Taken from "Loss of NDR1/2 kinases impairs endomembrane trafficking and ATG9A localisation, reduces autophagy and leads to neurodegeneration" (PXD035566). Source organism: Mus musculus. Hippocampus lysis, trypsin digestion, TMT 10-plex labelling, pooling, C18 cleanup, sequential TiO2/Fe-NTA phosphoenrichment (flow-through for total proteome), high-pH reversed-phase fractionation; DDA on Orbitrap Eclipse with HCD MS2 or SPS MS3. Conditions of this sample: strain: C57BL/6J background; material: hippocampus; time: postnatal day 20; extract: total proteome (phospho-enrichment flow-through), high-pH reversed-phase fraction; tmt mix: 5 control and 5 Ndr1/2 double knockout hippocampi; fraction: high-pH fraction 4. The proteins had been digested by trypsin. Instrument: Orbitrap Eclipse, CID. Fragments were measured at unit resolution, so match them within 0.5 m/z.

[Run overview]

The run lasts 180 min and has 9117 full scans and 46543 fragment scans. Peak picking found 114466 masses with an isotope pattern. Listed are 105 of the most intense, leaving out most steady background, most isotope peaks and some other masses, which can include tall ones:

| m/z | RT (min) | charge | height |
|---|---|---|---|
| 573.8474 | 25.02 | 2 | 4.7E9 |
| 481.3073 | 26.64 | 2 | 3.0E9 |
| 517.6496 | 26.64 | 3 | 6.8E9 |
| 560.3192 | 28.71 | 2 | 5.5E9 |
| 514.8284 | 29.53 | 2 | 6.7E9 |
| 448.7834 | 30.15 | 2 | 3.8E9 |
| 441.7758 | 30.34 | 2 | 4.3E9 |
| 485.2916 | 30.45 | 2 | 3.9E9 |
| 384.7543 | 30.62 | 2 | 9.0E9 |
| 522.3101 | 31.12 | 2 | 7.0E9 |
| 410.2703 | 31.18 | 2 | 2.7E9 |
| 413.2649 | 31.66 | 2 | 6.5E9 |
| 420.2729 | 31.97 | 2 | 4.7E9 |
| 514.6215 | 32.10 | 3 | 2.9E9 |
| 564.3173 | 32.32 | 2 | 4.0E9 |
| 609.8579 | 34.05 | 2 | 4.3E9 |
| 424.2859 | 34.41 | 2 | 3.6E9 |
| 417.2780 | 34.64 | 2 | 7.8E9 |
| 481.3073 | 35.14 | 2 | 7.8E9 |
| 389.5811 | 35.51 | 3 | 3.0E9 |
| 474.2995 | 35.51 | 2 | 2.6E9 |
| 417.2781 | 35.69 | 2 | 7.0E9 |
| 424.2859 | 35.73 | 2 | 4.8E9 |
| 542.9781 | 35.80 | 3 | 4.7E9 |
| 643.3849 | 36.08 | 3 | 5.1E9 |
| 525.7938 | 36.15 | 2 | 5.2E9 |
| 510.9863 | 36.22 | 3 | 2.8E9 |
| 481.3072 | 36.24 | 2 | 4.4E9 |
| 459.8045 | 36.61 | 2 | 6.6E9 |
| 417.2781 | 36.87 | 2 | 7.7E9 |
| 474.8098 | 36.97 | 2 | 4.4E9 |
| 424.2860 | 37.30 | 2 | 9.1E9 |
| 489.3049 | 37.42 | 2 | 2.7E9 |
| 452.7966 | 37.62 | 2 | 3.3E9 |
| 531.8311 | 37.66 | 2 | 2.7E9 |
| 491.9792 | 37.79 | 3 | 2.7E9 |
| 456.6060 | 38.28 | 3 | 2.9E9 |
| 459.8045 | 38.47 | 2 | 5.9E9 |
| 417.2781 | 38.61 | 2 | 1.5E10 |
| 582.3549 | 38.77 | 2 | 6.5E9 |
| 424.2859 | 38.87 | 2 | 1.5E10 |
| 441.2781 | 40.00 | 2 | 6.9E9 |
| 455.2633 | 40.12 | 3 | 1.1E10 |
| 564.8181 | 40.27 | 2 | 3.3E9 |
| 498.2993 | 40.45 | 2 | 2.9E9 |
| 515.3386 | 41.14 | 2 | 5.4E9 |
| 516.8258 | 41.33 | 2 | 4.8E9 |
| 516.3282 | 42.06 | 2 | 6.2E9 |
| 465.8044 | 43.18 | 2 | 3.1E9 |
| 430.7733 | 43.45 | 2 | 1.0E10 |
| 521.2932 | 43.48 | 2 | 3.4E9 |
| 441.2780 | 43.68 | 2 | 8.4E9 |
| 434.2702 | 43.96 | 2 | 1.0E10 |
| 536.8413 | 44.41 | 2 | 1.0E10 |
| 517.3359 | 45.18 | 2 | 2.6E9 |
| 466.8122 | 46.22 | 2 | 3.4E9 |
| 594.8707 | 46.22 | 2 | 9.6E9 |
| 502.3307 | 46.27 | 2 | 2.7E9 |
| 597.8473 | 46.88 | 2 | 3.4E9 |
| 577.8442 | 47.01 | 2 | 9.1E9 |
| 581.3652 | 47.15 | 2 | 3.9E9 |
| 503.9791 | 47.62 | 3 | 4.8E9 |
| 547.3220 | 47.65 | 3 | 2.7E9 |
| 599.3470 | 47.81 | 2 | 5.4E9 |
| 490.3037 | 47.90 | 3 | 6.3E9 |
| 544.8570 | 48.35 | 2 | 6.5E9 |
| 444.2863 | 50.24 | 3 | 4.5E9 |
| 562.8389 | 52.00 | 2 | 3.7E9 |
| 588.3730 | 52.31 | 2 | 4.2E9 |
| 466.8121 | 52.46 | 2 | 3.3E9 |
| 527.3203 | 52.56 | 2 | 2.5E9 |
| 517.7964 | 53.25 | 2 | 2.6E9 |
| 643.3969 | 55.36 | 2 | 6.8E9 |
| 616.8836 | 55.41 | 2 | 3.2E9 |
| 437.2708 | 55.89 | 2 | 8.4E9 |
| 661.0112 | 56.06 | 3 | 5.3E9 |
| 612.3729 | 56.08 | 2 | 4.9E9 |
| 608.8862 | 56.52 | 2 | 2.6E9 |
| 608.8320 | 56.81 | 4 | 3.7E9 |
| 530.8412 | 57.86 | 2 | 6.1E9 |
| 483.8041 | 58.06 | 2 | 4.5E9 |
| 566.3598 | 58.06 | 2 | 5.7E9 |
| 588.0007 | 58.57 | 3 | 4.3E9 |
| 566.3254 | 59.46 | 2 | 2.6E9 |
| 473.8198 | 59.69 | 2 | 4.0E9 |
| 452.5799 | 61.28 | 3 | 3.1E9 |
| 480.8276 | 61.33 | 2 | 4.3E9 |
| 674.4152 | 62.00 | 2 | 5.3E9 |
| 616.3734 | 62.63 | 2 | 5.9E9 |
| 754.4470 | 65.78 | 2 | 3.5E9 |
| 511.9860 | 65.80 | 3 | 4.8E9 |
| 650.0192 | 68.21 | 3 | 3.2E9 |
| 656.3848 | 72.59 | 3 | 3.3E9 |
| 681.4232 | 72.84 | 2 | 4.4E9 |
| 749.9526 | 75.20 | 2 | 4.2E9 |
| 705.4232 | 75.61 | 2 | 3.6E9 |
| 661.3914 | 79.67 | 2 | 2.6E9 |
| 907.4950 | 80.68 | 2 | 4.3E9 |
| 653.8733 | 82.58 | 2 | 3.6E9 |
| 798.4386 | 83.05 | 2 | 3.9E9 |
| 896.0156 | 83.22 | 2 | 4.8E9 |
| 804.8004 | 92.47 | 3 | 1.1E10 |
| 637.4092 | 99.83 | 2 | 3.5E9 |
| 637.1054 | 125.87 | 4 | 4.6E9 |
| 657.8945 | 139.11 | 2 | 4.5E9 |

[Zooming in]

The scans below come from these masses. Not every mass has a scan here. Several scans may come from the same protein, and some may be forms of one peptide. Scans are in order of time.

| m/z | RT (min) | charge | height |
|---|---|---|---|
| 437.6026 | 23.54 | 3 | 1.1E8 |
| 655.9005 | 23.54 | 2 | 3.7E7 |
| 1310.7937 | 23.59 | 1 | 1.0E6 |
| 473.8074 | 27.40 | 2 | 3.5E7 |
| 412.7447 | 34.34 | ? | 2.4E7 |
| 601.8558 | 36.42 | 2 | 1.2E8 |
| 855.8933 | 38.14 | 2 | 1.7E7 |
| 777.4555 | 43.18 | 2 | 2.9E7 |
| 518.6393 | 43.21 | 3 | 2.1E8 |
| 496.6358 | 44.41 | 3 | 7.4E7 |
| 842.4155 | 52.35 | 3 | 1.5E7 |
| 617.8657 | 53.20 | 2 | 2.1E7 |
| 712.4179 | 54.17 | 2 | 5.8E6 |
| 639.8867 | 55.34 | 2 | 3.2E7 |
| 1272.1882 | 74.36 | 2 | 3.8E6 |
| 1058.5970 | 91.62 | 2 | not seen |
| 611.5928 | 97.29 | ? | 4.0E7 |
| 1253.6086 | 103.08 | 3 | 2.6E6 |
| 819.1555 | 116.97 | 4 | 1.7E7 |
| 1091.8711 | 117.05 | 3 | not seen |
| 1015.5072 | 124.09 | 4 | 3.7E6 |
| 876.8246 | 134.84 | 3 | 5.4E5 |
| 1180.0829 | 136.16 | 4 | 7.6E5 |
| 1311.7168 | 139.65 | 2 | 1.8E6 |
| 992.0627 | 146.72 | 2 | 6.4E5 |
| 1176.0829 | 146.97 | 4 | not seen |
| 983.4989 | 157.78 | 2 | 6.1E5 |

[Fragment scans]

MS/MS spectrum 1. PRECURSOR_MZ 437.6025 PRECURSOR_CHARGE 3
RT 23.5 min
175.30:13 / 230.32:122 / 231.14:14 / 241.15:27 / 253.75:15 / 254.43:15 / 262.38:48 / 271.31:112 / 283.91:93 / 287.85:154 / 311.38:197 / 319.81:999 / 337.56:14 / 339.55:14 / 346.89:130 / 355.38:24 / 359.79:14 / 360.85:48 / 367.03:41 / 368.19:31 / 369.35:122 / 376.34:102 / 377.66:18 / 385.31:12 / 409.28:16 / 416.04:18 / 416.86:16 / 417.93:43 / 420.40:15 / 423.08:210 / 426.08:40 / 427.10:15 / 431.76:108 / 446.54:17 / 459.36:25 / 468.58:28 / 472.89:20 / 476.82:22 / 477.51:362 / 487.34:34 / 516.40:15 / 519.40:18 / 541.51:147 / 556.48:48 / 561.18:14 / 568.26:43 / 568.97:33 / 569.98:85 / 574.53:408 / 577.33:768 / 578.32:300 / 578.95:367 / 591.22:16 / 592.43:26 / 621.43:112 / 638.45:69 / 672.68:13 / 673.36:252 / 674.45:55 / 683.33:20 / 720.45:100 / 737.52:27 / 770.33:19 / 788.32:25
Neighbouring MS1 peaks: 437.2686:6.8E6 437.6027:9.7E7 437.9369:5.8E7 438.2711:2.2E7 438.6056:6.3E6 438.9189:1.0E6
Identified fragments:
376.34  y1+ +K[TMT6plex]
477.51  y2+ +T
574.53  y3+ +P
287.85  y3++
673.36  y4+ +V
262.38  b2++ +[TMT6plex]-HR
638.45  b3+ +D
319.81  b3++
737.52  b4+ +V
369.35  b4++
417.93  b5++ +P
468.58  b6++ +T
556.48  y3-H2O+
621.43  b3-NH3+
431.76  precursor-H2O+++
674.45  y4+ M+1
Possible peptides:
1) [TMT6plex]-HRDVPTK[TMT6plex] | secure, 99%
From: Phytanoyl-CoA hydroxylase-interacting protein (Phyhip, Q8K0S0)

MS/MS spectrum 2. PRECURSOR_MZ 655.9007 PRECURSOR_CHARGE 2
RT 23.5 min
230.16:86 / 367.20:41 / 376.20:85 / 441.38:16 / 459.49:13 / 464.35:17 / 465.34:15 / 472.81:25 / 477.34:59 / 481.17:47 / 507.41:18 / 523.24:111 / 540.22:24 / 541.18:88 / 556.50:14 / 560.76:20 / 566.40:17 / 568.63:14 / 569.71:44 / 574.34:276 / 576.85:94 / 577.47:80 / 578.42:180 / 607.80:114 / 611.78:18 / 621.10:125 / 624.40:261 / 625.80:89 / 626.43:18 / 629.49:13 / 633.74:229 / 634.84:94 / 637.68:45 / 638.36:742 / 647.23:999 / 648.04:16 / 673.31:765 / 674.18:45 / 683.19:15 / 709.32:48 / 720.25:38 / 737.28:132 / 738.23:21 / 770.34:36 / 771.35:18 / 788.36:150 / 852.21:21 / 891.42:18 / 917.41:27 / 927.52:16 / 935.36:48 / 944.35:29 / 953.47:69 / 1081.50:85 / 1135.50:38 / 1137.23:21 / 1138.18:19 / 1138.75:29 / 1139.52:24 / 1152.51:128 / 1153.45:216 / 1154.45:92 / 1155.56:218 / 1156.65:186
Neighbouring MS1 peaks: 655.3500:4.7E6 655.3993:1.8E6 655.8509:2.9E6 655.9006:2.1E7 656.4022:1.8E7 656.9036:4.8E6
Same neutral mass as scan 1, in a different charge state and at about the same time. Recurring here: scan 1's b3+, b4+, y1+, y2+, y3+ and y4+.
Identified fragments:
376.20  y1+ +K[TMT6plex]
477.34  y2+ +T
574.34  y3+ +P
673.31  y4+ +V
788.36  y5+ +D
944.35  y6+ +R
472.81  y6++
367.20  b1+ +[TMT6plex]-H
523.24  b2+ +R
638.36  b3+ +D
737.28  b4+ +V
935.36  b6+ +PT
770.34  y5-H2O+
621.10  b3-NH3+
720.25  b4-NH3+
917.41  b6-H2O+
709.32  a4+
647.23  precursor-H2O++
674.18  y4+ M+1
738.23  b4+ M+1
Possible peptides:
1) [TMT6plex]-HRDVPTK[TMT6plex] | secure, 99%
From: Phytanoyl-CoA hydroxylase-interacting protein (Phyhip, Q8K0S0)

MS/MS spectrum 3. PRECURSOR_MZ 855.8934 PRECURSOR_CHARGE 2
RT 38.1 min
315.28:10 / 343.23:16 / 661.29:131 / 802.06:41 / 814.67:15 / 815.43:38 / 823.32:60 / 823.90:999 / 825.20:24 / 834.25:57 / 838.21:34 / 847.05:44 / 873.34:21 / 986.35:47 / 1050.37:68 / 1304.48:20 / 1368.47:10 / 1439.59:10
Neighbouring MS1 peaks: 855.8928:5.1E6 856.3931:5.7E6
Identified fragments:
661.29  y5+
873.34  y7+ +PD
1368.47  y11+
343.23  b1+ +[TMT6plex]-I
838.21  b5+
1050.37  b7+ +PD
1439.59  b10+ +TQC[Carbamidomethyl]
315.28  a1+
847.05  precursor-H2O++
Possible peptides:
1) [TMT6plex]-IM[Oxidation]SC[Carbamidomethyl]TPDTQC[Carbamidomethyl]PR | probable, 90%
From: (E3-independent) E2 ubiquitin-conjugating enzyme UBE2O (Ube2o, Q6ZPJ3)

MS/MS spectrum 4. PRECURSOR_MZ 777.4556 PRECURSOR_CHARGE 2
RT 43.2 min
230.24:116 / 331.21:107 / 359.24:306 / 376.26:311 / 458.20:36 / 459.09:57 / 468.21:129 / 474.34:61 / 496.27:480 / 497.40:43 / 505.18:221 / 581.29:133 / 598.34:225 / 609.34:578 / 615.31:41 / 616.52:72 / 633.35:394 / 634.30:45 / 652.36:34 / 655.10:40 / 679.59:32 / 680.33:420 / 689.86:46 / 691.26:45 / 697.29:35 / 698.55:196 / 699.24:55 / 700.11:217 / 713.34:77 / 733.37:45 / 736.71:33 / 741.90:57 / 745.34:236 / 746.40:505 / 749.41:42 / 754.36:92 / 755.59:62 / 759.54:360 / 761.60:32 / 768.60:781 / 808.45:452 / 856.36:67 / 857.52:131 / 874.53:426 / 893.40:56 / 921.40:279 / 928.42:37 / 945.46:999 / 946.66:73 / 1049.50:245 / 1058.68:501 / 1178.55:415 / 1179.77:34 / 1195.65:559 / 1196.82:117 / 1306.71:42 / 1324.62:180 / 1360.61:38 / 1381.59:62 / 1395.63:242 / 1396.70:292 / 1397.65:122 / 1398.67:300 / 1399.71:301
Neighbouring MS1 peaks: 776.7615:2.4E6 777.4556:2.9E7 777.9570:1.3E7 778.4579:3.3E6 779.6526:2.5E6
Identified fragments:
376.26  y1+ +K[TMT6plex]
505.18  y2+ +E
633.35  y3+ +Q
746.40  y4+ +L
874.53  y5+ +Q
945.46  y6+ +A
1058.68  y7+ +L
1195.65  y8+ +H
598.34  y8++
359.24  b1+ +[TMT6plex]-E
496.27  b2+ +H
609.34  b3+ +L
680.33  b4+ +A
808.45  b5+ +Q
921.40  b6+ +L
1049.50  b7+ +Q
1178.55  b8+ +E
615.31  y3-H2O+
857.52  y5-NH3+
928.42  y6-NH3+
331.21  a1+
468.21  a2+
581.29  a3+
652.36  a4+
768.60  precursor-H2O++
497.40  b2+ M+1
634.30  y3+ M+1
946.66  y6+ M+1
1196.82  y8+ M+1
Possible peptides:
1) [TMT6plex]-EHLAQLQEK[TMT6plex] | secure, 99%
From: Phytanoyl-CoA hydroxylase-interacting protein (Phyhip, Q8K0S0)

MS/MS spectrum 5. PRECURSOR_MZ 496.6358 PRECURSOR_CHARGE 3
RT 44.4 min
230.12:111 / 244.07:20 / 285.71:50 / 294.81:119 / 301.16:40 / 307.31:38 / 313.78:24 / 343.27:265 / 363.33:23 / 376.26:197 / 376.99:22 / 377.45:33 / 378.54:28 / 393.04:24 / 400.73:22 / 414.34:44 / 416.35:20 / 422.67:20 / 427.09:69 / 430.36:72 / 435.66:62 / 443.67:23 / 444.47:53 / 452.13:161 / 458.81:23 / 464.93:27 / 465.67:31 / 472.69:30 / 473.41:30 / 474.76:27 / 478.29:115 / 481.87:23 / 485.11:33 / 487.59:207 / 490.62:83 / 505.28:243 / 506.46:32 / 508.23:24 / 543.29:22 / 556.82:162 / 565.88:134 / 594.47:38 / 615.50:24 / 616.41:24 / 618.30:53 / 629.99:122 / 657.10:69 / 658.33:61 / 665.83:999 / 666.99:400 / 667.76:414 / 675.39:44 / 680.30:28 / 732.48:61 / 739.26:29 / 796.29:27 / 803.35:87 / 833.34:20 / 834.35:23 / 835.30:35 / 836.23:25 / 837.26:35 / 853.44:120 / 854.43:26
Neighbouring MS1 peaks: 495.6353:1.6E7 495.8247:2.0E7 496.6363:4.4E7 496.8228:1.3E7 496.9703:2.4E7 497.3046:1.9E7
Identified fragments:
376.26  y1+ +K[TMT6plex]
505.28  y2+ +E
618.30  y3+ +I
675.39  y4+ +G
732.48  y5+ +G
803.35  y6+ +A
301.16  b1+ +[TMT6plex]-A
414.34  b2+ +L
343.27  b4++ +RD
556.82  b9++
853.44  b7-NH3+
490.62  precursor-H2O+++
506.46  y2+ M+1
854.43  b7-NH3+ M+1
Possible peptides:
1) [TMT6plex]-ALRDAGGIEK[TMT6plex] | secure, 99%
From: Catenin delta-2 (Ctnnd2, O35927)

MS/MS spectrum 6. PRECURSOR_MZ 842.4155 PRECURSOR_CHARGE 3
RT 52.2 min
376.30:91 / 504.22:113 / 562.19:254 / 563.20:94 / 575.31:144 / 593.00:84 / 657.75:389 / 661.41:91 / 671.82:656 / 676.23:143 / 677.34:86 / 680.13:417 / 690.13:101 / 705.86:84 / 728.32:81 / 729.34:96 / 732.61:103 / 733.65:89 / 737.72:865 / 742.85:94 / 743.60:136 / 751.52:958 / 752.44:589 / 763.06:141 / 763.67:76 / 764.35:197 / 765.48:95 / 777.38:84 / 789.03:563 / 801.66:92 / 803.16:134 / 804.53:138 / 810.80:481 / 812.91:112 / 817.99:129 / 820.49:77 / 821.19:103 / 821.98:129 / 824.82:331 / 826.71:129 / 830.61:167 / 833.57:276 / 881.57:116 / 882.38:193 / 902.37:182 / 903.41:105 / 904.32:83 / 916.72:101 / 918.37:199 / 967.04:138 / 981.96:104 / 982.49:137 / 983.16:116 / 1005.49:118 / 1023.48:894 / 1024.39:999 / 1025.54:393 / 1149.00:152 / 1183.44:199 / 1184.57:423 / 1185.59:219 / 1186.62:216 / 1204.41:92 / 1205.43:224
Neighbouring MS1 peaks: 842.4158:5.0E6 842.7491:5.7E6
Identified fragments: none made
Possible peptides: unidentified

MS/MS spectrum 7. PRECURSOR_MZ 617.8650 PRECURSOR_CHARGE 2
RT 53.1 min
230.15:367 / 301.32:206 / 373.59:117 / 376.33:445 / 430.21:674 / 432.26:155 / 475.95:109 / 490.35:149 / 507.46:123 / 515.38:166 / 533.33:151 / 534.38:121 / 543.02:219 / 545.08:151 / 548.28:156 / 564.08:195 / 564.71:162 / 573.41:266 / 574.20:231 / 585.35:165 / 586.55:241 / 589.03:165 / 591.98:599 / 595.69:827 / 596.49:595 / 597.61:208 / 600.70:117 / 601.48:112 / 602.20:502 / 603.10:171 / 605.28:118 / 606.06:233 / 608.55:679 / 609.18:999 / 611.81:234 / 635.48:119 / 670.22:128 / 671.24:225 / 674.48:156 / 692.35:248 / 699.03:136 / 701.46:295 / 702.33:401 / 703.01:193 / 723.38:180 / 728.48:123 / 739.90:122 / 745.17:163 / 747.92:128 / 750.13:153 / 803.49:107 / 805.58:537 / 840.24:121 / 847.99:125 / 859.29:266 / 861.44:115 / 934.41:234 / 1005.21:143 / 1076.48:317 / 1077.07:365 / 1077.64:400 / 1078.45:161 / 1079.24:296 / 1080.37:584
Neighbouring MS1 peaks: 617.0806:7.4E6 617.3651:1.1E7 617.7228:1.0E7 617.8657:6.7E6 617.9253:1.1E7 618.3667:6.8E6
Identified fragments:
376.33  y1+ +K[TMT6plex]
507.46  y2+ +M
692.35  y4+ +QG
805.58  y5+ +I
934.41  y6+ +E
301.32  b1+ +[TMT6plex]-A
430.21  b2+ +E
671.24  b4+ +IQ
728.48  b5+ +G
859.29  b6+ +M
490.35  y2-NH3+
515.38  a3+
609.18  precursor-H2O++
Possible peptides:
1) [TMT6plex]-AEIQGMK[TMT6plex] | secure, 99%
From: Guided entry of tail-anchored proteins factor 1 (Get1, Q8K0D7)

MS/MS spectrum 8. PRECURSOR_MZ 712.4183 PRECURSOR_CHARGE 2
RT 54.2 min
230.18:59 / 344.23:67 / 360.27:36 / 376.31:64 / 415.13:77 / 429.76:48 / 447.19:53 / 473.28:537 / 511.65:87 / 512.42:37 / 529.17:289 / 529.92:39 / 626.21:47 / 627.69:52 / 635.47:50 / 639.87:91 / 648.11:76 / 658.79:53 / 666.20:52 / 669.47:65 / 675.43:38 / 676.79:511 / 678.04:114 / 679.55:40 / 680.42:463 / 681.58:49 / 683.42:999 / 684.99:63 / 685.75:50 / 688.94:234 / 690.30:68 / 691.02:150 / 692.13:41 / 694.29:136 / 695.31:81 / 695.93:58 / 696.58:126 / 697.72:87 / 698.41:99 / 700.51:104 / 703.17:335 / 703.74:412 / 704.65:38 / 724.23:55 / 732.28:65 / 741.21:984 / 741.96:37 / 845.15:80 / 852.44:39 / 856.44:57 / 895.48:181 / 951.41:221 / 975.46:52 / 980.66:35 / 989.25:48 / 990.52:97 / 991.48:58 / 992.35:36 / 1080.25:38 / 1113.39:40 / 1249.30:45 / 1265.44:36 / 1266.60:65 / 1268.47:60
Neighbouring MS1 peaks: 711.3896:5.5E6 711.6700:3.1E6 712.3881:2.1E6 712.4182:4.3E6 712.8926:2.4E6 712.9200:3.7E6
Identified fragments:
376.31  y1+ +K[TMT6plex]
473.28  y2+ +P
683.42  y4+ +PL
895.48  y6+ +PD
344.23  b1+ +[TMT6plex]-N
415.13  b2+ +A
529.17  b3+ +N
626.21  b4+ +P
741.21  b5+ +D
951.41  b7+ +PL
724.23  b5-NH3+
703.74  precursor-H2O++
Possible peptides:
1) [TMT6plex]-NANPDPLPK[TMT6plex] | secure, 99%
From: Voltage-dependent P/Q-type calcium channel subunit alpha-1A (Cacna1a, P97445)

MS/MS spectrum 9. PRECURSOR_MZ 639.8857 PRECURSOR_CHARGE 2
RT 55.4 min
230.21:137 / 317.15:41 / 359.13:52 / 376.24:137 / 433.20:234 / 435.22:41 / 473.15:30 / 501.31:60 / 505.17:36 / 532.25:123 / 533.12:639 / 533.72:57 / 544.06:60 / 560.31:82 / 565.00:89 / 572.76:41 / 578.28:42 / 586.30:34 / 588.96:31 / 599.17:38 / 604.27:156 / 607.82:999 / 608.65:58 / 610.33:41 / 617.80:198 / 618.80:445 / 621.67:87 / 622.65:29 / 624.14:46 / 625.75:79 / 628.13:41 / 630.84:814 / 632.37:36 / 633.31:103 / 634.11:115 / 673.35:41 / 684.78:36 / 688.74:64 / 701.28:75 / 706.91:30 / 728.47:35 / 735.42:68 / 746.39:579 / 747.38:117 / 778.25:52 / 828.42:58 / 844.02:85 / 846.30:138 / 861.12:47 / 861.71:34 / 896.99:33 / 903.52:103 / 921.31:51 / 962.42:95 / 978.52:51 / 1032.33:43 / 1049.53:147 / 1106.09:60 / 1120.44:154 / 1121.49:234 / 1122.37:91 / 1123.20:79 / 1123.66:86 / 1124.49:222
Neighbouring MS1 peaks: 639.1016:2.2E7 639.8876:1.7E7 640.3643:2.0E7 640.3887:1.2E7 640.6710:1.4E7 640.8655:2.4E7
Identified fragments:
376.24  y1+ +K[TMT6plex]
433.20  y2+ +G
532.25  y3+ +V
633.31  y4+ +T
746.39  y5+ +L
962.42  y7+ +TD
317.15  b1+ +[TMT6plex]-S
533.12  b3+ +TD
846.30  b6+ +LTV
903.52  b7+ +G
359.13  y1-NH3+
728.47  y5-H2O+
628.13  b4-H2O+
828.42  b6-H2O+
505.17  a3+
630.84  precursor-H2O++
Possible peptides:
1) [TMT6plex]-STDLTVGK[TMT6plex] | secure, 99%
From: Voltage-dependent P/Q-type calcium channel subunit alpha-1A (Cacna1a, P97445)

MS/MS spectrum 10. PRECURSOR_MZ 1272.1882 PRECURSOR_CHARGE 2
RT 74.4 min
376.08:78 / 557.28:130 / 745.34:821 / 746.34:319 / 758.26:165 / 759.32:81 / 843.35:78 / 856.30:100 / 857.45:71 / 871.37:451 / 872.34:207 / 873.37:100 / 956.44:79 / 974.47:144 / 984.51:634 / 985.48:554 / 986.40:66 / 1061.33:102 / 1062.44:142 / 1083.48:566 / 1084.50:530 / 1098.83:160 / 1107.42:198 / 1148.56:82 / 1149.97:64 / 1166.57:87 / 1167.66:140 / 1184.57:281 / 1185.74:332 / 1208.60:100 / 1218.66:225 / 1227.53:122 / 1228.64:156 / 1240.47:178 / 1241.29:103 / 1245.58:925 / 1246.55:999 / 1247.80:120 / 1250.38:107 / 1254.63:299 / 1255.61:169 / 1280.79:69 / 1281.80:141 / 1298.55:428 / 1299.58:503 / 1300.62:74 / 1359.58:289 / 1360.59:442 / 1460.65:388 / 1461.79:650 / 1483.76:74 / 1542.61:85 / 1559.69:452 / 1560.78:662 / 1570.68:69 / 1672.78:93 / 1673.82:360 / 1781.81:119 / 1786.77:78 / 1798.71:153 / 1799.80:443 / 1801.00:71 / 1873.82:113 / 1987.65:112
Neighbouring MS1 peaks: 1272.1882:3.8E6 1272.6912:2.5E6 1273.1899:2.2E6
Identified fragments:
376.08  y1+ +K[TMT6plex]
745.34  y5+
873.37  y6+ +Q
974.47  y7+ +T
1061.33  y8+ +S
1148.56  y9+ +S
1245.58  y10+ +P
1359.58  y11+ +N
1460.65  y12+ +T
1559.69  y13+ +V
1672.78  y14+ +I
557.28  b3+ +[TMT6plex]-TPE
758.26  b5+ +NS
871.37  b6+ +L
984.51  b7+ +I
1083.48  b8+ +V
1184.57  b9+ +T
1298.55  b10+ +N
1798.71  b15+
856.30  y6-NH3+
1227.53  y10-H2O+
1228.64  y10-NH3+
1542.61  y13-NH3+
1166.57  b9-H2O+
1167.66  b9-NH3+
1280.79  b10-H2O+
1781.81  b15-NH3+
843.35  a6+
746.34  y5+ M+1
759.32  b5+ M+1
857.45  y6-NH3+ M+1
872.34  b6+ M+1
Possible peptides:
1) [TMT6plex]-TPENSLIVTNPSSTQPNSAK[TMT6plex] | secure, 99%
From: Voltage-dependent P/Q-type calcium channel subunit alpha-1A (Cacna1a, P97445)

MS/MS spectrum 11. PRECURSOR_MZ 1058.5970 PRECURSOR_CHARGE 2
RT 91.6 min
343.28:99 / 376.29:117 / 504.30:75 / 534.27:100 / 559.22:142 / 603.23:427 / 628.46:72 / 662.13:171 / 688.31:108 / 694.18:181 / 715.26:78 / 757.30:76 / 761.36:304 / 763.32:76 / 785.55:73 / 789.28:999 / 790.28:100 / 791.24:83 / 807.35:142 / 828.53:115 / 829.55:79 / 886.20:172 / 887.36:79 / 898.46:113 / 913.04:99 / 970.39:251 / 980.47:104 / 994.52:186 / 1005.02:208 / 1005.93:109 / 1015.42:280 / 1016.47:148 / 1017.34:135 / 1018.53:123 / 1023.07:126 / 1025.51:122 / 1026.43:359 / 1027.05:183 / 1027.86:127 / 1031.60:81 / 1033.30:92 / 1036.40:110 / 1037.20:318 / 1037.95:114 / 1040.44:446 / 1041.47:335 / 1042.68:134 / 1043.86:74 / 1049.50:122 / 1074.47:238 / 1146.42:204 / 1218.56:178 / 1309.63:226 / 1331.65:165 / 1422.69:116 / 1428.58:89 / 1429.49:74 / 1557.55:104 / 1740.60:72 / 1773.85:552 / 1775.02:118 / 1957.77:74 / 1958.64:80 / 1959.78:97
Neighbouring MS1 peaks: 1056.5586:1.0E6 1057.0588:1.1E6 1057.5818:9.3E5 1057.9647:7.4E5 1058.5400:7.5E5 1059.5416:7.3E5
Identified fragments:
376.29  y1+ +K[TMT6plex]
504.30  y2+ +Q
763.32  y5+ +TSA
1074.47  y8+ +PTL
1218.56  y10+ +GS
1331.65  y11+ +L
1773.85  y15+
343.28  b1+ +[TMT6plex]-I
898.46  b6+
628.46  a4+
757.30  a5+
1049.50  precursor-H2O++
1775.02  y15+ M+1
Possible peptides:
1) [TMT6plex]-IPESELGSPTLTSAQK[TMT6plex] | secure, 99%
From: Tetratricopeptide repeat, ankyrin repeat and coiled-coil containing 2 (Tanc2, A0A140LJD2)

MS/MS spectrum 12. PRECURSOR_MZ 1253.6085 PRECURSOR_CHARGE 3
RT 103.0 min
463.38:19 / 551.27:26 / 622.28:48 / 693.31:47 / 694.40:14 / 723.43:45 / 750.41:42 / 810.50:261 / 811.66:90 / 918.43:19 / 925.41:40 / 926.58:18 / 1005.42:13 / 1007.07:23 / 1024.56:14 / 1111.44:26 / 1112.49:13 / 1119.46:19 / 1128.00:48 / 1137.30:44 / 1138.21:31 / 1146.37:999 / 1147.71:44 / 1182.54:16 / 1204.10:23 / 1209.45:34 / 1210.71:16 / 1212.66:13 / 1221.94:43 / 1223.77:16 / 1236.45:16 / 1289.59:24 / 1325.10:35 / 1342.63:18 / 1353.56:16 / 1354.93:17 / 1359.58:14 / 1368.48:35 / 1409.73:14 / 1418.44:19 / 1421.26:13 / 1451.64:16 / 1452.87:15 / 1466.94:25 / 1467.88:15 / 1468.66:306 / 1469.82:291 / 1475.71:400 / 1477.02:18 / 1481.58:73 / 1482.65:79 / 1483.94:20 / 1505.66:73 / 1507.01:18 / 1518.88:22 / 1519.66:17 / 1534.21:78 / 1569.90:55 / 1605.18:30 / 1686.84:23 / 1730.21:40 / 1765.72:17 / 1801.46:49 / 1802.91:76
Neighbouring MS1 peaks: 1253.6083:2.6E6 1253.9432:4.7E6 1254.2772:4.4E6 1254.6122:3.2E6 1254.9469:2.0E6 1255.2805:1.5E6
Identified fragments:
723.43  y4+
810.50  y5+ +S
925.41  y6+ +D
1111.44  y8+ +SV
1505.66  y11+ +YC[Carbamidomethyl]A
1146.37  y17++
1534.21  y25++
1605.18  y27++ +AA
551.27  b3+ +[TMT6plex]-ASY
622.28  b4+ +A
693.31  b5+ +A
750.41  b6+ +G
918.43  b8+ +PA
1468.66  b13+
1128.00  b19++
1289.59  b21++ +YC[Carbamidomethyl]
1325.10  b22++ +A
1518.88  b26++
694.40  b5+ M+1
811.66  y5+ M+1
926.58  y6+ M+1
1112.49  y8+ M+1
1469.82  b13+ M+1
Possible peptides:
1) [TMT6plex]-ASYAAGPASNYADPYRQLQYC[Carbamidomethyl]ASVDSPYSK[TMT6plex] | secure, 99%
From: Catenin delta-2 (Ctnnd2, O35927)

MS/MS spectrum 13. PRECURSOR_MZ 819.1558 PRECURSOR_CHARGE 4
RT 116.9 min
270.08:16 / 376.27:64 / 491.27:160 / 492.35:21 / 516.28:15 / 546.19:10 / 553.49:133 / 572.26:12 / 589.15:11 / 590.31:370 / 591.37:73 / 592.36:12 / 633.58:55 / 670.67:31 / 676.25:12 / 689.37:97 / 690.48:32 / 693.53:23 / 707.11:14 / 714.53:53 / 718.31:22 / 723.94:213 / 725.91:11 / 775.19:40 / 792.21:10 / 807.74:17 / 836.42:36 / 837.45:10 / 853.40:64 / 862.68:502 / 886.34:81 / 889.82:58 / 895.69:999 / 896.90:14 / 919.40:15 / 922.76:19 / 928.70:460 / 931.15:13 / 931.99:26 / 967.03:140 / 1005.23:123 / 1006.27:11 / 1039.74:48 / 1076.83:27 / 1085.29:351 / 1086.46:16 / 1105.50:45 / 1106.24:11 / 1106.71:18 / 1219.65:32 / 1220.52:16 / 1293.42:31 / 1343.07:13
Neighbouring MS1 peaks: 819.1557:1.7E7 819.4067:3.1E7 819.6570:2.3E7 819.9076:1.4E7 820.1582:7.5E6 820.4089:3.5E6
Identified fragments:
376.27  y1+ +K[TMT6plex]
491.27  y2+ +D
590.31  y3+ +V
689.37  y4+ +V
836.42  y5+ +F
1105.50  y8+ +PGD
553.49  y8++
546.19  b3+ +[TMT6plex]-SND
1005.23  b15++
1085.29  b16++ +C[Carbamidomethyl]
723.94  b16+++
1219.65  b19++ +PGD
862.68  b20+++ +F
895.69  b21+++ +V
928.70  b22+++ +V
967.03  b23+++ +D
886.34  b6-NH3+
492.35  y2+ M+1
591.37  y3+ M+1
690.48  y4+ M+1
837.45  y5+ M+1
Possible peptides:
1) [TMT6plex]-SNDLFPVHHLDNNEFC[Carbamidomethyl]PGDFVVDK[TMT6plex] | probable, 90%
From: (E3-independent) E2 ubiquitin-conjugating enzyme UBE2O (Ube2o, Q6ZPJ3)

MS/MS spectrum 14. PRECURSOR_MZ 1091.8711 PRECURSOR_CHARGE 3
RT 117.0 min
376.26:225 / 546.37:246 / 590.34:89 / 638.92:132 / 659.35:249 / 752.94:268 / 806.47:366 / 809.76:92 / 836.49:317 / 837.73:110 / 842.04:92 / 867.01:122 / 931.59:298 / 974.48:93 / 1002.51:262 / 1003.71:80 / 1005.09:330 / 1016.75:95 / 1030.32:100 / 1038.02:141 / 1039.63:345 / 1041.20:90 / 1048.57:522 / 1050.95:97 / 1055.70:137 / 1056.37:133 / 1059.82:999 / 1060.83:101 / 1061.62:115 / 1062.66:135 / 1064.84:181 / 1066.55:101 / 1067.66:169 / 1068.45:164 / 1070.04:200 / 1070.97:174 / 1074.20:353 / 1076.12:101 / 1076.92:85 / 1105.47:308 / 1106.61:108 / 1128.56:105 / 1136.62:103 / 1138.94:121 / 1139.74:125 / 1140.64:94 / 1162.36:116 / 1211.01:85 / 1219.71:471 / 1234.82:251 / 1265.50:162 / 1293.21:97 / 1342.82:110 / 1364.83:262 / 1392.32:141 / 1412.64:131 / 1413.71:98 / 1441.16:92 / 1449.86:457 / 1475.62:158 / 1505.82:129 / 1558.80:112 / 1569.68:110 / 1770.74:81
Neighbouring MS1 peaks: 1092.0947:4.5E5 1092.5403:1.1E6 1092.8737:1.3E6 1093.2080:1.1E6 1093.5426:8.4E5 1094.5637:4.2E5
Same neutral mass as scan 13, in a different charge state and at about the same time. Shared peaks include that scan's b3+, b15++, b19++, y1+, y3+, y5+ and y8+.
Identified fragments:
376.26  y1+ +K[TMT6plex]
590.34  y3+ +VD
836.49  y5+ +FV
1105.47  y8+ +PGD
1265.50  y9+ +C[Carbamidomethyl]
1412.64  y10+ +F
1136.62  y17++
1234.82  y19++ +PV
1364.83  y21++ +LF
546.37  b3+ +[TMT6plex]-SND
659.35  b4+ +L
806.47  b5+ +F
1002.51  b7+ +PV
1139.74  b8+ +H
638.92  b9++ +H
752.94  b11++ +LD
809.76  b12++ +N
867.01  b13++ +N
931.59  b14++ +E
1005.09  b15++ +F
1162.36  b18++ +C[Carbamidomethyl]PG
1219.71  b19++ +D
1293.21  b20++ +F
1342.82  b21++ +V
1392.32  b22++ +V
1449.86  b23++ +D
1076.12  b16-H2O++
1211.01  b19-NH3++ or b19-H2O++
1441.16  b23-NH3++ or b23-H2O++
1106.61  y8+ M+1
1140.64  b8+ M+1
1413.71  y10+ M+1
Possible peptides:
1) [TMT6plex]-SNDLFPVHHLDNNEFC[Carbamidomethyl]PGDFVVDK[TMT6plex] | secure, 99%
From: (E3-independent) E2 ubiquitin-conjugating enzyme UBE2O (Ube2o, Q6ZPJ3)

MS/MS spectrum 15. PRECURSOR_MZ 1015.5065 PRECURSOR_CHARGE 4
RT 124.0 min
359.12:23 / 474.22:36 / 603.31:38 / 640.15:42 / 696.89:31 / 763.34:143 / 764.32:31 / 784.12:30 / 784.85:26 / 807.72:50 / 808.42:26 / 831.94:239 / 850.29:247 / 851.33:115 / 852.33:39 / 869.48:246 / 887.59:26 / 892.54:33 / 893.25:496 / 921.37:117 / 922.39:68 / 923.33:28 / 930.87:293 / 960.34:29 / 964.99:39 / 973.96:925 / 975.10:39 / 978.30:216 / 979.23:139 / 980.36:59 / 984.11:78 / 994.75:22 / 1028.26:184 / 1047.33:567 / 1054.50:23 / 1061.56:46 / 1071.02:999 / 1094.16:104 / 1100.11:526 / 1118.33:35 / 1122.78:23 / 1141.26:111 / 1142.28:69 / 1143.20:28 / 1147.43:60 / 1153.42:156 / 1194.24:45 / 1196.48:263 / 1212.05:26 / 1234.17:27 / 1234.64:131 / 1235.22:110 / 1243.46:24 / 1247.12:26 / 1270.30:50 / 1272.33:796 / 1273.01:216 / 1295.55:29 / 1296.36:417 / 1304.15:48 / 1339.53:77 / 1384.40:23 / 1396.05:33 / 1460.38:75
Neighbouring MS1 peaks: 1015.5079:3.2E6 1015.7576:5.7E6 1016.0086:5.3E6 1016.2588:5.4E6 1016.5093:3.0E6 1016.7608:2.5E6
Identified fragments:
359.12  y3+ +IAR
474.22  y4+ +D
603.31  y5+ +E
763.34  y6+ +C[Carbamidomethyl]
850.29  y7+ +S
921.37  y8+ +A
978.30  y9+ +G
1141.26  y10+ +Y
1100.11  y20++
696.89  b11++
869.48  b24+++
893.25  b25+++ +A
973.96  b27+++ +LE
1071.02  b30+++ +YGA
1234.64  b34+++
1272.33  b35+++ +I
960.34  y9-H2O+
930.87  b17++ or b26+++
764.32  y6+ M+1
851.33  y7+ M+1
922.39  y8+ M+1
979.23  y9+ M+1
1142.28  y10+ M+1
Possible peptides:
1) [TMT6plex]-STDRVLGAHILGPGAGEM[Oxidation]VNEAALALEYGASC[Carbamidomethyl]EDIAR | secure, 99%
From: Dihydrolipoyl dehydrogenase, mitochondrial (Dld, O08749)

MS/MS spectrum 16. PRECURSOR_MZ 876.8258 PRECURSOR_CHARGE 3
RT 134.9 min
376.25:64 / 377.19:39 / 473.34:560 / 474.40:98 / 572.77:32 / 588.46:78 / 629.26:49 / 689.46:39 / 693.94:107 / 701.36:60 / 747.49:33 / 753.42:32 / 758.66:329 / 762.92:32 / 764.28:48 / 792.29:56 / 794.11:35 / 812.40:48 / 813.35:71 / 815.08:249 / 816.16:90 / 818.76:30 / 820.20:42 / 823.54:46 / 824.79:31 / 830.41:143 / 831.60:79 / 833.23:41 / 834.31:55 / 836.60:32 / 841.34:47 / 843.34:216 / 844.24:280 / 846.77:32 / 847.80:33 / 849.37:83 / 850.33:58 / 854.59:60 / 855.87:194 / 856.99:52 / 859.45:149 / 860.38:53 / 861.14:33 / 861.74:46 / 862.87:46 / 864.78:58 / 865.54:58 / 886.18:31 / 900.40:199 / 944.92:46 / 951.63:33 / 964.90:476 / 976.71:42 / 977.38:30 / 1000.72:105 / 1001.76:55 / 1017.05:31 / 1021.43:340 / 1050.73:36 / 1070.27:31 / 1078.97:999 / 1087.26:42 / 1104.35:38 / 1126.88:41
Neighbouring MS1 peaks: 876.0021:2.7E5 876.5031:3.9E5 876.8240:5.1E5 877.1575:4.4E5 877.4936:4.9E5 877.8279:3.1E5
Identified fragments:
376.25  y1+ +K[TMT6plex]
473.34  y2+ +P
588.46  y3+ +D
701.36  y4+ +L
830.41  y5+ +E
859.45  b5+
693.94  b10++
758.66  b11++ +E
815.08  b12++ +L
843.34  b13++ +G
900.40  b14++ +I
964.90  b15++ +E
1021.43  b16++ +L
1078.97  b17++ +D
812.40  y5-H2O+
474.40  y2+ M+1
831.60  y5+ M+1
860.38  b5+ M+1
Possible peptides:
1) [TMT6plex]-RPFTQN[Deamidated]LGLEELGIELDPK[TMT6plex] | uncertain, 55%
2) [TMT6plex]-RPFTQ[Deamidated]NLGLEELGIELDPK[TMT6plex] | outside chance, 35%
The peaks do not settle the modification site.
From: Dihydrolipoyl dehydrogenase, mitochondrial (Dld, O08749)

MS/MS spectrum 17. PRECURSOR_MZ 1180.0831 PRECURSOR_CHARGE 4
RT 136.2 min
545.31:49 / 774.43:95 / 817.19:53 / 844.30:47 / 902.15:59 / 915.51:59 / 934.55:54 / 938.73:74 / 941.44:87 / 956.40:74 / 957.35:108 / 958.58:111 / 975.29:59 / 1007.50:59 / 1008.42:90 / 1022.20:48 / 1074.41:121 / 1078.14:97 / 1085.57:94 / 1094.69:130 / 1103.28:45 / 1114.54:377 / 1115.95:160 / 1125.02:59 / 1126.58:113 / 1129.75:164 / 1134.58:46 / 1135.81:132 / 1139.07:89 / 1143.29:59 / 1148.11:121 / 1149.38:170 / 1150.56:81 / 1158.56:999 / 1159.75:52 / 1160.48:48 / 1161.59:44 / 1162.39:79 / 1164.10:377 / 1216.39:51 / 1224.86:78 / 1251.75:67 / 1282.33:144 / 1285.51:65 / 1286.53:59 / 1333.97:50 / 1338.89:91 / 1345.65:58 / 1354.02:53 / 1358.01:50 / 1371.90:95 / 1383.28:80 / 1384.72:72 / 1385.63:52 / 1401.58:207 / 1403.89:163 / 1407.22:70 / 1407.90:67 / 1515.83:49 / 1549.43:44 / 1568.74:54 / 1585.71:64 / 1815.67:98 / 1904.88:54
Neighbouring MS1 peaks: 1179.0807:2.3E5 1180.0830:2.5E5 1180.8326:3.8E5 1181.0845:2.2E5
Identified fragments:
1114.54  y8+
1251.75  y9+ +H
1515.83  y11+ +YT
1143.29  y18++
1224.86  y19++ +Y
1282.33  y20++ +D
1338.89  y21++ +I
1407.22  y22++ +H
938.73  y22+++
1549.43  y26++
1125.02  y29+++ +GM[Oxidation]A
545.31  b3+ +[TMT6plex]-AED
844.30  b6+ +EGI
957.35  b7+ +I
1345.65  b10+ +C[Carbamidomethyl]VE
1904.88  b17+
1078.14  b19++ +HI
1135.81  b20++ +D
1354.02  b23++ +YNC[Carbamidomethyl]
1403.89  b24++ +V
1384.72  b11-H2O+
1126.58  b20-H2O++
1385.63  b11-H2O+ M+1
Possible peptides:
1) [TMT6plex]-AEDEGIIC[Carbamidomethyl]VEGM[Oxidation]AGGAVHIDYNC[Carbamidomethyl]VPSVIYTHPEVAWVGK[TMT6plex] | probable, 90%
From: Dihydrolipoyl dehydrogenase, mitochondrial (Dld, O08749)

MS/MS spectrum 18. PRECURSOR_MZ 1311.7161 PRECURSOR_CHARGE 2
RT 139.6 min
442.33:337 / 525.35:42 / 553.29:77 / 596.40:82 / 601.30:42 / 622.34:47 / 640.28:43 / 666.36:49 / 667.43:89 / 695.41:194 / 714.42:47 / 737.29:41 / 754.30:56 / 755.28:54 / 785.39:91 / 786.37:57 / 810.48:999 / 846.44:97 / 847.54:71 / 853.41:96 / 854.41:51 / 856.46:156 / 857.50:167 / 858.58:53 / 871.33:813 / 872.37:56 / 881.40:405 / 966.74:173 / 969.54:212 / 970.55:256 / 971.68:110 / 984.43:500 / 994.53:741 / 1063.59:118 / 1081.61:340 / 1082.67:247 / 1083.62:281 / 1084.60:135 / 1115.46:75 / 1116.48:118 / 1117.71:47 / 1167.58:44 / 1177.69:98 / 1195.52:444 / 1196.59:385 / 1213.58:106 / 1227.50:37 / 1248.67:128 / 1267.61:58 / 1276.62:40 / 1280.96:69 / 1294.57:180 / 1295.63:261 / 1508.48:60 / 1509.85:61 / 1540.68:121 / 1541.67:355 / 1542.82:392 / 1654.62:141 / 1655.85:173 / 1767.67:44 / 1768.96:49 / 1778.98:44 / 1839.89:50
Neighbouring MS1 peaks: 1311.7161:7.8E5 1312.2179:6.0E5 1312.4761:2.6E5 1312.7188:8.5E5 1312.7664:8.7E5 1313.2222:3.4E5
Identified fragments:
846.44  y5+
1115.46  y8+ +PTA
1540.68  y12+
601.30  b3+ +[TMT6plex]-IEE
714.42  b4+ +L
785.39  b5+ +A
856.46  b6+ +A
969.54  b7+ +I
786.37  b5+ M+1
Possible peptides:
1) [TMT6plex]-IEELAAILPAEQPTAPEEDK[TMT6plex] | probable, 90%
From: (E3-independent) E2 ubiquitin-conjugating enzyme UBE2O (Ube2o, Q6ZPJ3)

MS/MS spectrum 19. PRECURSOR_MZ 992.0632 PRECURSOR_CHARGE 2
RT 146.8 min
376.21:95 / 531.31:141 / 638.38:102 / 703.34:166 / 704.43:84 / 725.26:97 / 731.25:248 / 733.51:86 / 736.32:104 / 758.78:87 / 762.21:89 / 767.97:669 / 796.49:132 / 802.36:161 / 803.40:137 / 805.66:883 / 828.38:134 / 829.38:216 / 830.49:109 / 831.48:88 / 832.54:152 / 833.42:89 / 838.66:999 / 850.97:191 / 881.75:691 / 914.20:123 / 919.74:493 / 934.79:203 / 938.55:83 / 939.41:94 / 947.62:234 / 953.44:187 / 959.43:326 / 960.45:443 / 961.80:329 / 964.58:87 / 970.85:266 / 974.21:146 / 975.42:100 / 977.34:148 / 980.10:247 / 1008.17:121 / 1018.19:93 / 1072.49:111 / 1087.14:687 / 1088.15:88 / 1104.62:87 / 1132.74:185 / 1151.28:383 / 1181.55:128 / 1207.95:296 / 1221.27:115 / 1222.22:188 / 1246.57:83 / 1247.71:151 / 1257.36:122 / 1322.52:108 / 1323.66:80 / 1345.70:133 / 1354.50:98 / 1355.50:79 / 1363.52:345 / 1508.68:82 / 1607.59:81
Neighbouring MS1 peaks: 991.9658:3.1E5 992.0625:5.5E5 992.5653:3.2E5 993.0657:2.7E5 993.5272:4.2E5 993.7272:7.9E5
Identified fragments: none made
Possible peptides: none found

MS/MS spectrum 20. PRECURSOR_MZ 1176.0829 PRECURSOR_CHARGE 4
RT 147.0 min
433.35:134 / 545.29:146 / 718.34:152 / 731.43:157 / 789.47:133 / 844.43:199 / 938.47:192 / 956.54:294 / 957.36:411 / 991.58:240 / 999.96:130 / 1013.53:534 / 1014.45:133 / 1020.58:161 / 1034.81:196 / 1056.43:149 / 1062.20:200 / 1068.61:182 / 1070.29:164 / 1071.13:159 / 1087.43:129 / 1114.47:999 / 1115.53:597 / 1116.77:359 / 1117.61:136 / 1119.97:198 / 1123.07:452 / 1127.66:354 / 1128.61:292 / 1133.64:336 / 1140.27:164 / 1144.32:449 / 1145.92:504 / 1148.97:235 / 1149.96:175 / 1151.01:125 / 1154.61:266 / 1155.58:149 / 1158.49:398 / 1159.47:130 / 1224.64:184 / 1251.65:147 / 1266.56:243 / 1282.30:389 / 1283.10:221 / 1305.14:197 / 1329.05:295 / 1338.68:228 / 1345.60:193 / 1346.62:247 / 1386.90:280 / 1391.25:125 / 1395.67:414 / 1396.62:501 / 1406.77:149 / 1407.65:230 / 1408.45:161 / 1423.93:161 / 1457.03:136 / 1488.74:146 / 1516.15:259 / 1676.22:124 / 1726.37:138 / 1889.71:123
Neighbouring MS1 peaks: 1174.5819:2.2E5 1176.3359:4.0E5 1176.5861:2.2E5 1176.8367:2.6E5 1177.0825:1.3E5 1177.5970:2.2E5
Against scan 17, the neutral mass is about 16.00 Da lighter. Recurring here: that scan's b10+, y8+, y9+, y19++, y20++, y21++, y22++ and y22+++. Moved by the same mass, divided by the ion's charge: scan 17's b19++ to 1070.29, b20++ to 1127.66, b24++ to 1395.67.
Identified fragments:
433.35  y2+ +GK[TMT6plex]
718.34  y4+ +WV
789.47  y5+ +A
1114.47  y8+ +PEV
1251.65  y9+ +H
956.54  y15++
1224.64  y19++
1282.30  y20++ +D
1338.68  y21++ +I
1407.65  y22++ +H
938.47  y22+++
1457.03  y23++ +V
545.29  b3+ +[TMT6plex]-AED
844.43  b6+ +EGI
957.36  b7+ +I
1345.60  b10+ +C[Carbamidomethyl]VE
1013.53  b18++
1070.29  b19++ +I
1127.66  b20++ +D
1395.67  b24++
1305.14  b34+++
1115.53  y8+ M+1
Possible peptides:
1) [TMT6plex]-AEDEGIIC[Carbamidomethyl]VEGMAGGAVHIDYNC[Carbamidomethyl]VPSVIYTHPEVAWVGK[TMT6plex] | secure, 99%
From: Dihydrolipoyl dehydrogenase, mitochondrial (Dld, O08749)

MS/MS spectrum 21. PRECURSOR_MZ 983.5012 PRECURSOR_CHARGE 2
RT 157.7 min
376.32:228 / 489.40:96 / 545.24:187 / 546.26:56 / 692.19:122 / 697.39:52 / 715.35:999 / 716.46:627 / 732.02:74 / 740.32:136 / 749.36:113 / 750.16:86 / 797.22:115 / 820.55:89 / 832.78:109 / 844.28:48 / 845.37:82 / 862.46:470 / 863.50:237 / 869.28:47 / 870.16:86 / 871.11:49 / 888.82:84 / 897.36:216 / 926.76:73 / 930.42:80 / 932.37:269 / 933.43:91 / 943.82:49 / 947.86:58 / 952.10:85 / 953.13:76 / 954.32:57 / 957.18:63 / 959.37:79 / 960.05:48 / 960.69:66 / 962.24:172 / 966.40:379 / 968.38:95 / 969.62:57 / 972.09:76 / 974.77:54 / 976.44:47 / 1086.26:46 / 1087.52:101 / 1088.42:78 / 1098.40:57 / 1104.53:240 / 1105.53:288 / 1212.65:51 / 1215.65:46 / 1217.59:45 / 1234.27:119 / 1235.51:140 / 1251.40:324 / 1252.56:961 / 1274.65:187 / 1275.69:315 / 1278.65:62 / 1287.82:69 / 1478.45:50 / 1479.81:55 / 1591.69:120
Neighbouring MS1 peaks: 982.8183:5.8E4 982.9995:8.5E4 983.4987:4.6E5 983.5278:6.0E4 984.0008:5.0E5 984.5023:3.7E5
Identified fragments:
376.32  y1+ +K[TMT6plex]
489.40  y2+ +L
715.35  y4+ +PE
862.46  y5+ +F
976.44  y6+ +N
1217.59  y8+ +LQ
1274.65  y9+ +G
740.32  y11++ +GF
797.22  y12++ +N
832.78  y13++ +A
897.36  y14++ +E
545.24  b5+
692.19  b6+ +F
749.36  b7+ +G
1251.40  b11+
697.39  y4-H2O+
959.37  y6-NH3+
844.28  b8-H2O+
1086.26  b10-H2O+
845.37  b8-NH3+ or y5-NH3+
1087.52  y7-NH3+ or b10-NH3+
1104.53  y7+ or b10+
546.26  b5+ M+1
863.50  y5+ M+1
Possible peptides:
1) [Acetyl]-MEANGFGLQNFPELK[TMT6plex] | secure, 99%
From: Uroporphyrinogen decarboxylase (Urod, P70697)

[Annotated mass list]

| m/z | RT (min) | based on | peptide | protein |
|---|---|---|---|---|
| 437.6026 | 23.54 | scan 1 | [TMT6plex]-HRDVPTK[TMT6plex] | Phyhip |
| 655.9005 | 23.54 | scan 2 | [TMT6plex]-HRDVPTK[TMT6plex] | Phyhip |
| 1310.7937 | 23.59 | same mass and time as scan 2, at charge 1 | [TMT6plex]-HRDVPTK[TMT6plex] | Phyhip |
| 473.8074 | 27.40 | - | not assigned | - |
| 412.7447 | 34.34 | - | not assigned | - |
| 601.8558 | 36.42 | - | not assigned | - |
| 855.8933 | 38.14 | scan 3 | [TMT6plex]-IM[Oxidation]SC[Carbamidomethyl]TPDTQC[Carbamidomethyl]PR | Ube2o |
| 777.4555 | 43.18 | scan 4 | [TMT6plex]-EHLAQLQEK[TMT6plex] | Phyhip |
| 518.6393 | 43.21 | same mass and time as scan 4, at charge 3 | [TMT6plex]-EHLAQLQEK[TMT6plex] | Phyhip |
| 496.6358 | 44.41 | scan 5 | [TMT6plex]-ALRDAGGIEK[TMT6plex] | Ctnnd2 |
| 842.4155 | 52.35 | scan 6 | not assigned | - |
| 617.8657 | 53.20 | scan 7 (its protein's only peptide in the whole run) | [TMT6plex]-AEIQGMK[TMT6plex] | Get1 (rests on one peptide) |
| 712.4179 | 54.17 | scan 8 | [TMT6plex]-NANPDPLPK[TMT6plex] | Cacna1a |
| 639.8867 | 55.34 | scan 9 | [TMT6plex]-STDLTVGK[TMT6plex] | Cacna1a |
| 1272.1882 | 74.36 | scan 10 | [TMT6plex]-TPENSLIVTNPSSTQPNSAK[TMT6plex] | Cacna1a |
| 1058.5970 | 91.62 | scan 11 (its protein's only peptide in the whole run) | [TMT6plex]-IPESELGSPTLTSAQK[TMT6plex] | Tanc2 (rests on one peptide) |
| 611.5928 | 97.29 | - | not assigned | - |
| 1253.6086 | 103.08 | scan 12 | [TMT6plex]-ASYAAGPASNYADPYRQLQYC[Carbamidomethyl]ASVDSPYSK[TMT6plex] | Ctnnd2 |
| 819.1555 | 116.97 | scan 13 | [TMT6plex]-SNDLFPVHHLDNNEFC[Carbamidomethyl]PGDFVVDK[TMT6plex] | Ube2o |
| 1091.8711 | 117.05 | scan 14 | [TMT6plex]-SNDLFPVHHLDNNEFC[Carbamidomethyl]PGDFVVDK[TMT6plex] | Ube2o |
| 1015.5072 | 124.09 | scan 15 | [TMT6plex]-STDRVLGAHILGPGAGEM[Oxidation]VNEAALALEYGASC[Carbamidomethyl]EDIAR | Dld |
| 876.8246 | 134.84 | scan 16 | [TMT6plex]-RPFTQN[Deamidated]LGLEELGIELDPK[TMT6plex] (site uncertain) | Dld |
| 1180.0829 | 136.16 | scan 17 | [TMT6plex]-AEDEGIIC[Carbamidomethyl]VEGM[Oxidation]AGGAVHIDYNC[Carbamidomethyl]VPSVIYTHPEVAWVGK[TMT6plex] | Dld |
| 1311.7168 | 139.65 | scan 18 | [TMT6plex]-IEELAAILPAEQPTAPEEDK[TMT6plex] | Ube2o |
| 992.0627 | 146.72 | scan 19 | not assigned | - |
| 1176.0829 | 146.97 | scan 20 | [TMT6plex]-AEDEGIIC[Carbamidomethyl]VEGMAGGAVHIDYNC[Carbamidomethyl]VPSVIYTHPEVAWVGK[TMT6plex] | Dld |
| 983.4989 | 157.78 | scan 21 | [Acetyl]-MEANGFGLQNFPELK[TMT6plex] | Urod |

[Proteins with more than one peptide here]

- Scans 1, 2 and 4: 2 peptides of Phytanoyl-CoA hydroxylase-interacting protein (Phyhip, Q8K0S0). These scans cover residues 54-60 and 118-126 of its 330 residues.
- Scans 3, 13, 14 and 18: 3 peptides of (E3-independent) E2 ubiquitin-conjugating enzyme UBE2O (Ube2o, Q6ZPJ3). These scans cover residues 392-403, 565-588 and 750-769 of its 1288 residues.
- Scans 5 and 12: 2 peptides of Catenin delta-2 (Ctnnd2, O35927). These scans cover residues 486-515 and 1002-1011 of its 1247 residues.
- Scans 8, 9 and 10: 3 peptides of Voltage-dependent P/Q-type calcium channel subunit alpha-1A (Cacna1a, P97445). These scans cover residues 1092-1111, 1140-1148 and 1899-1906 of its 2368 residues.
- Scans 15, 16, 17 and 20: 3 peptides of Dihydrolipoyl dehydrogenase, mitochondrial (Dld, O08749). These scans cover residues 316-334, 366-404 and 446-482 of its 509 residues.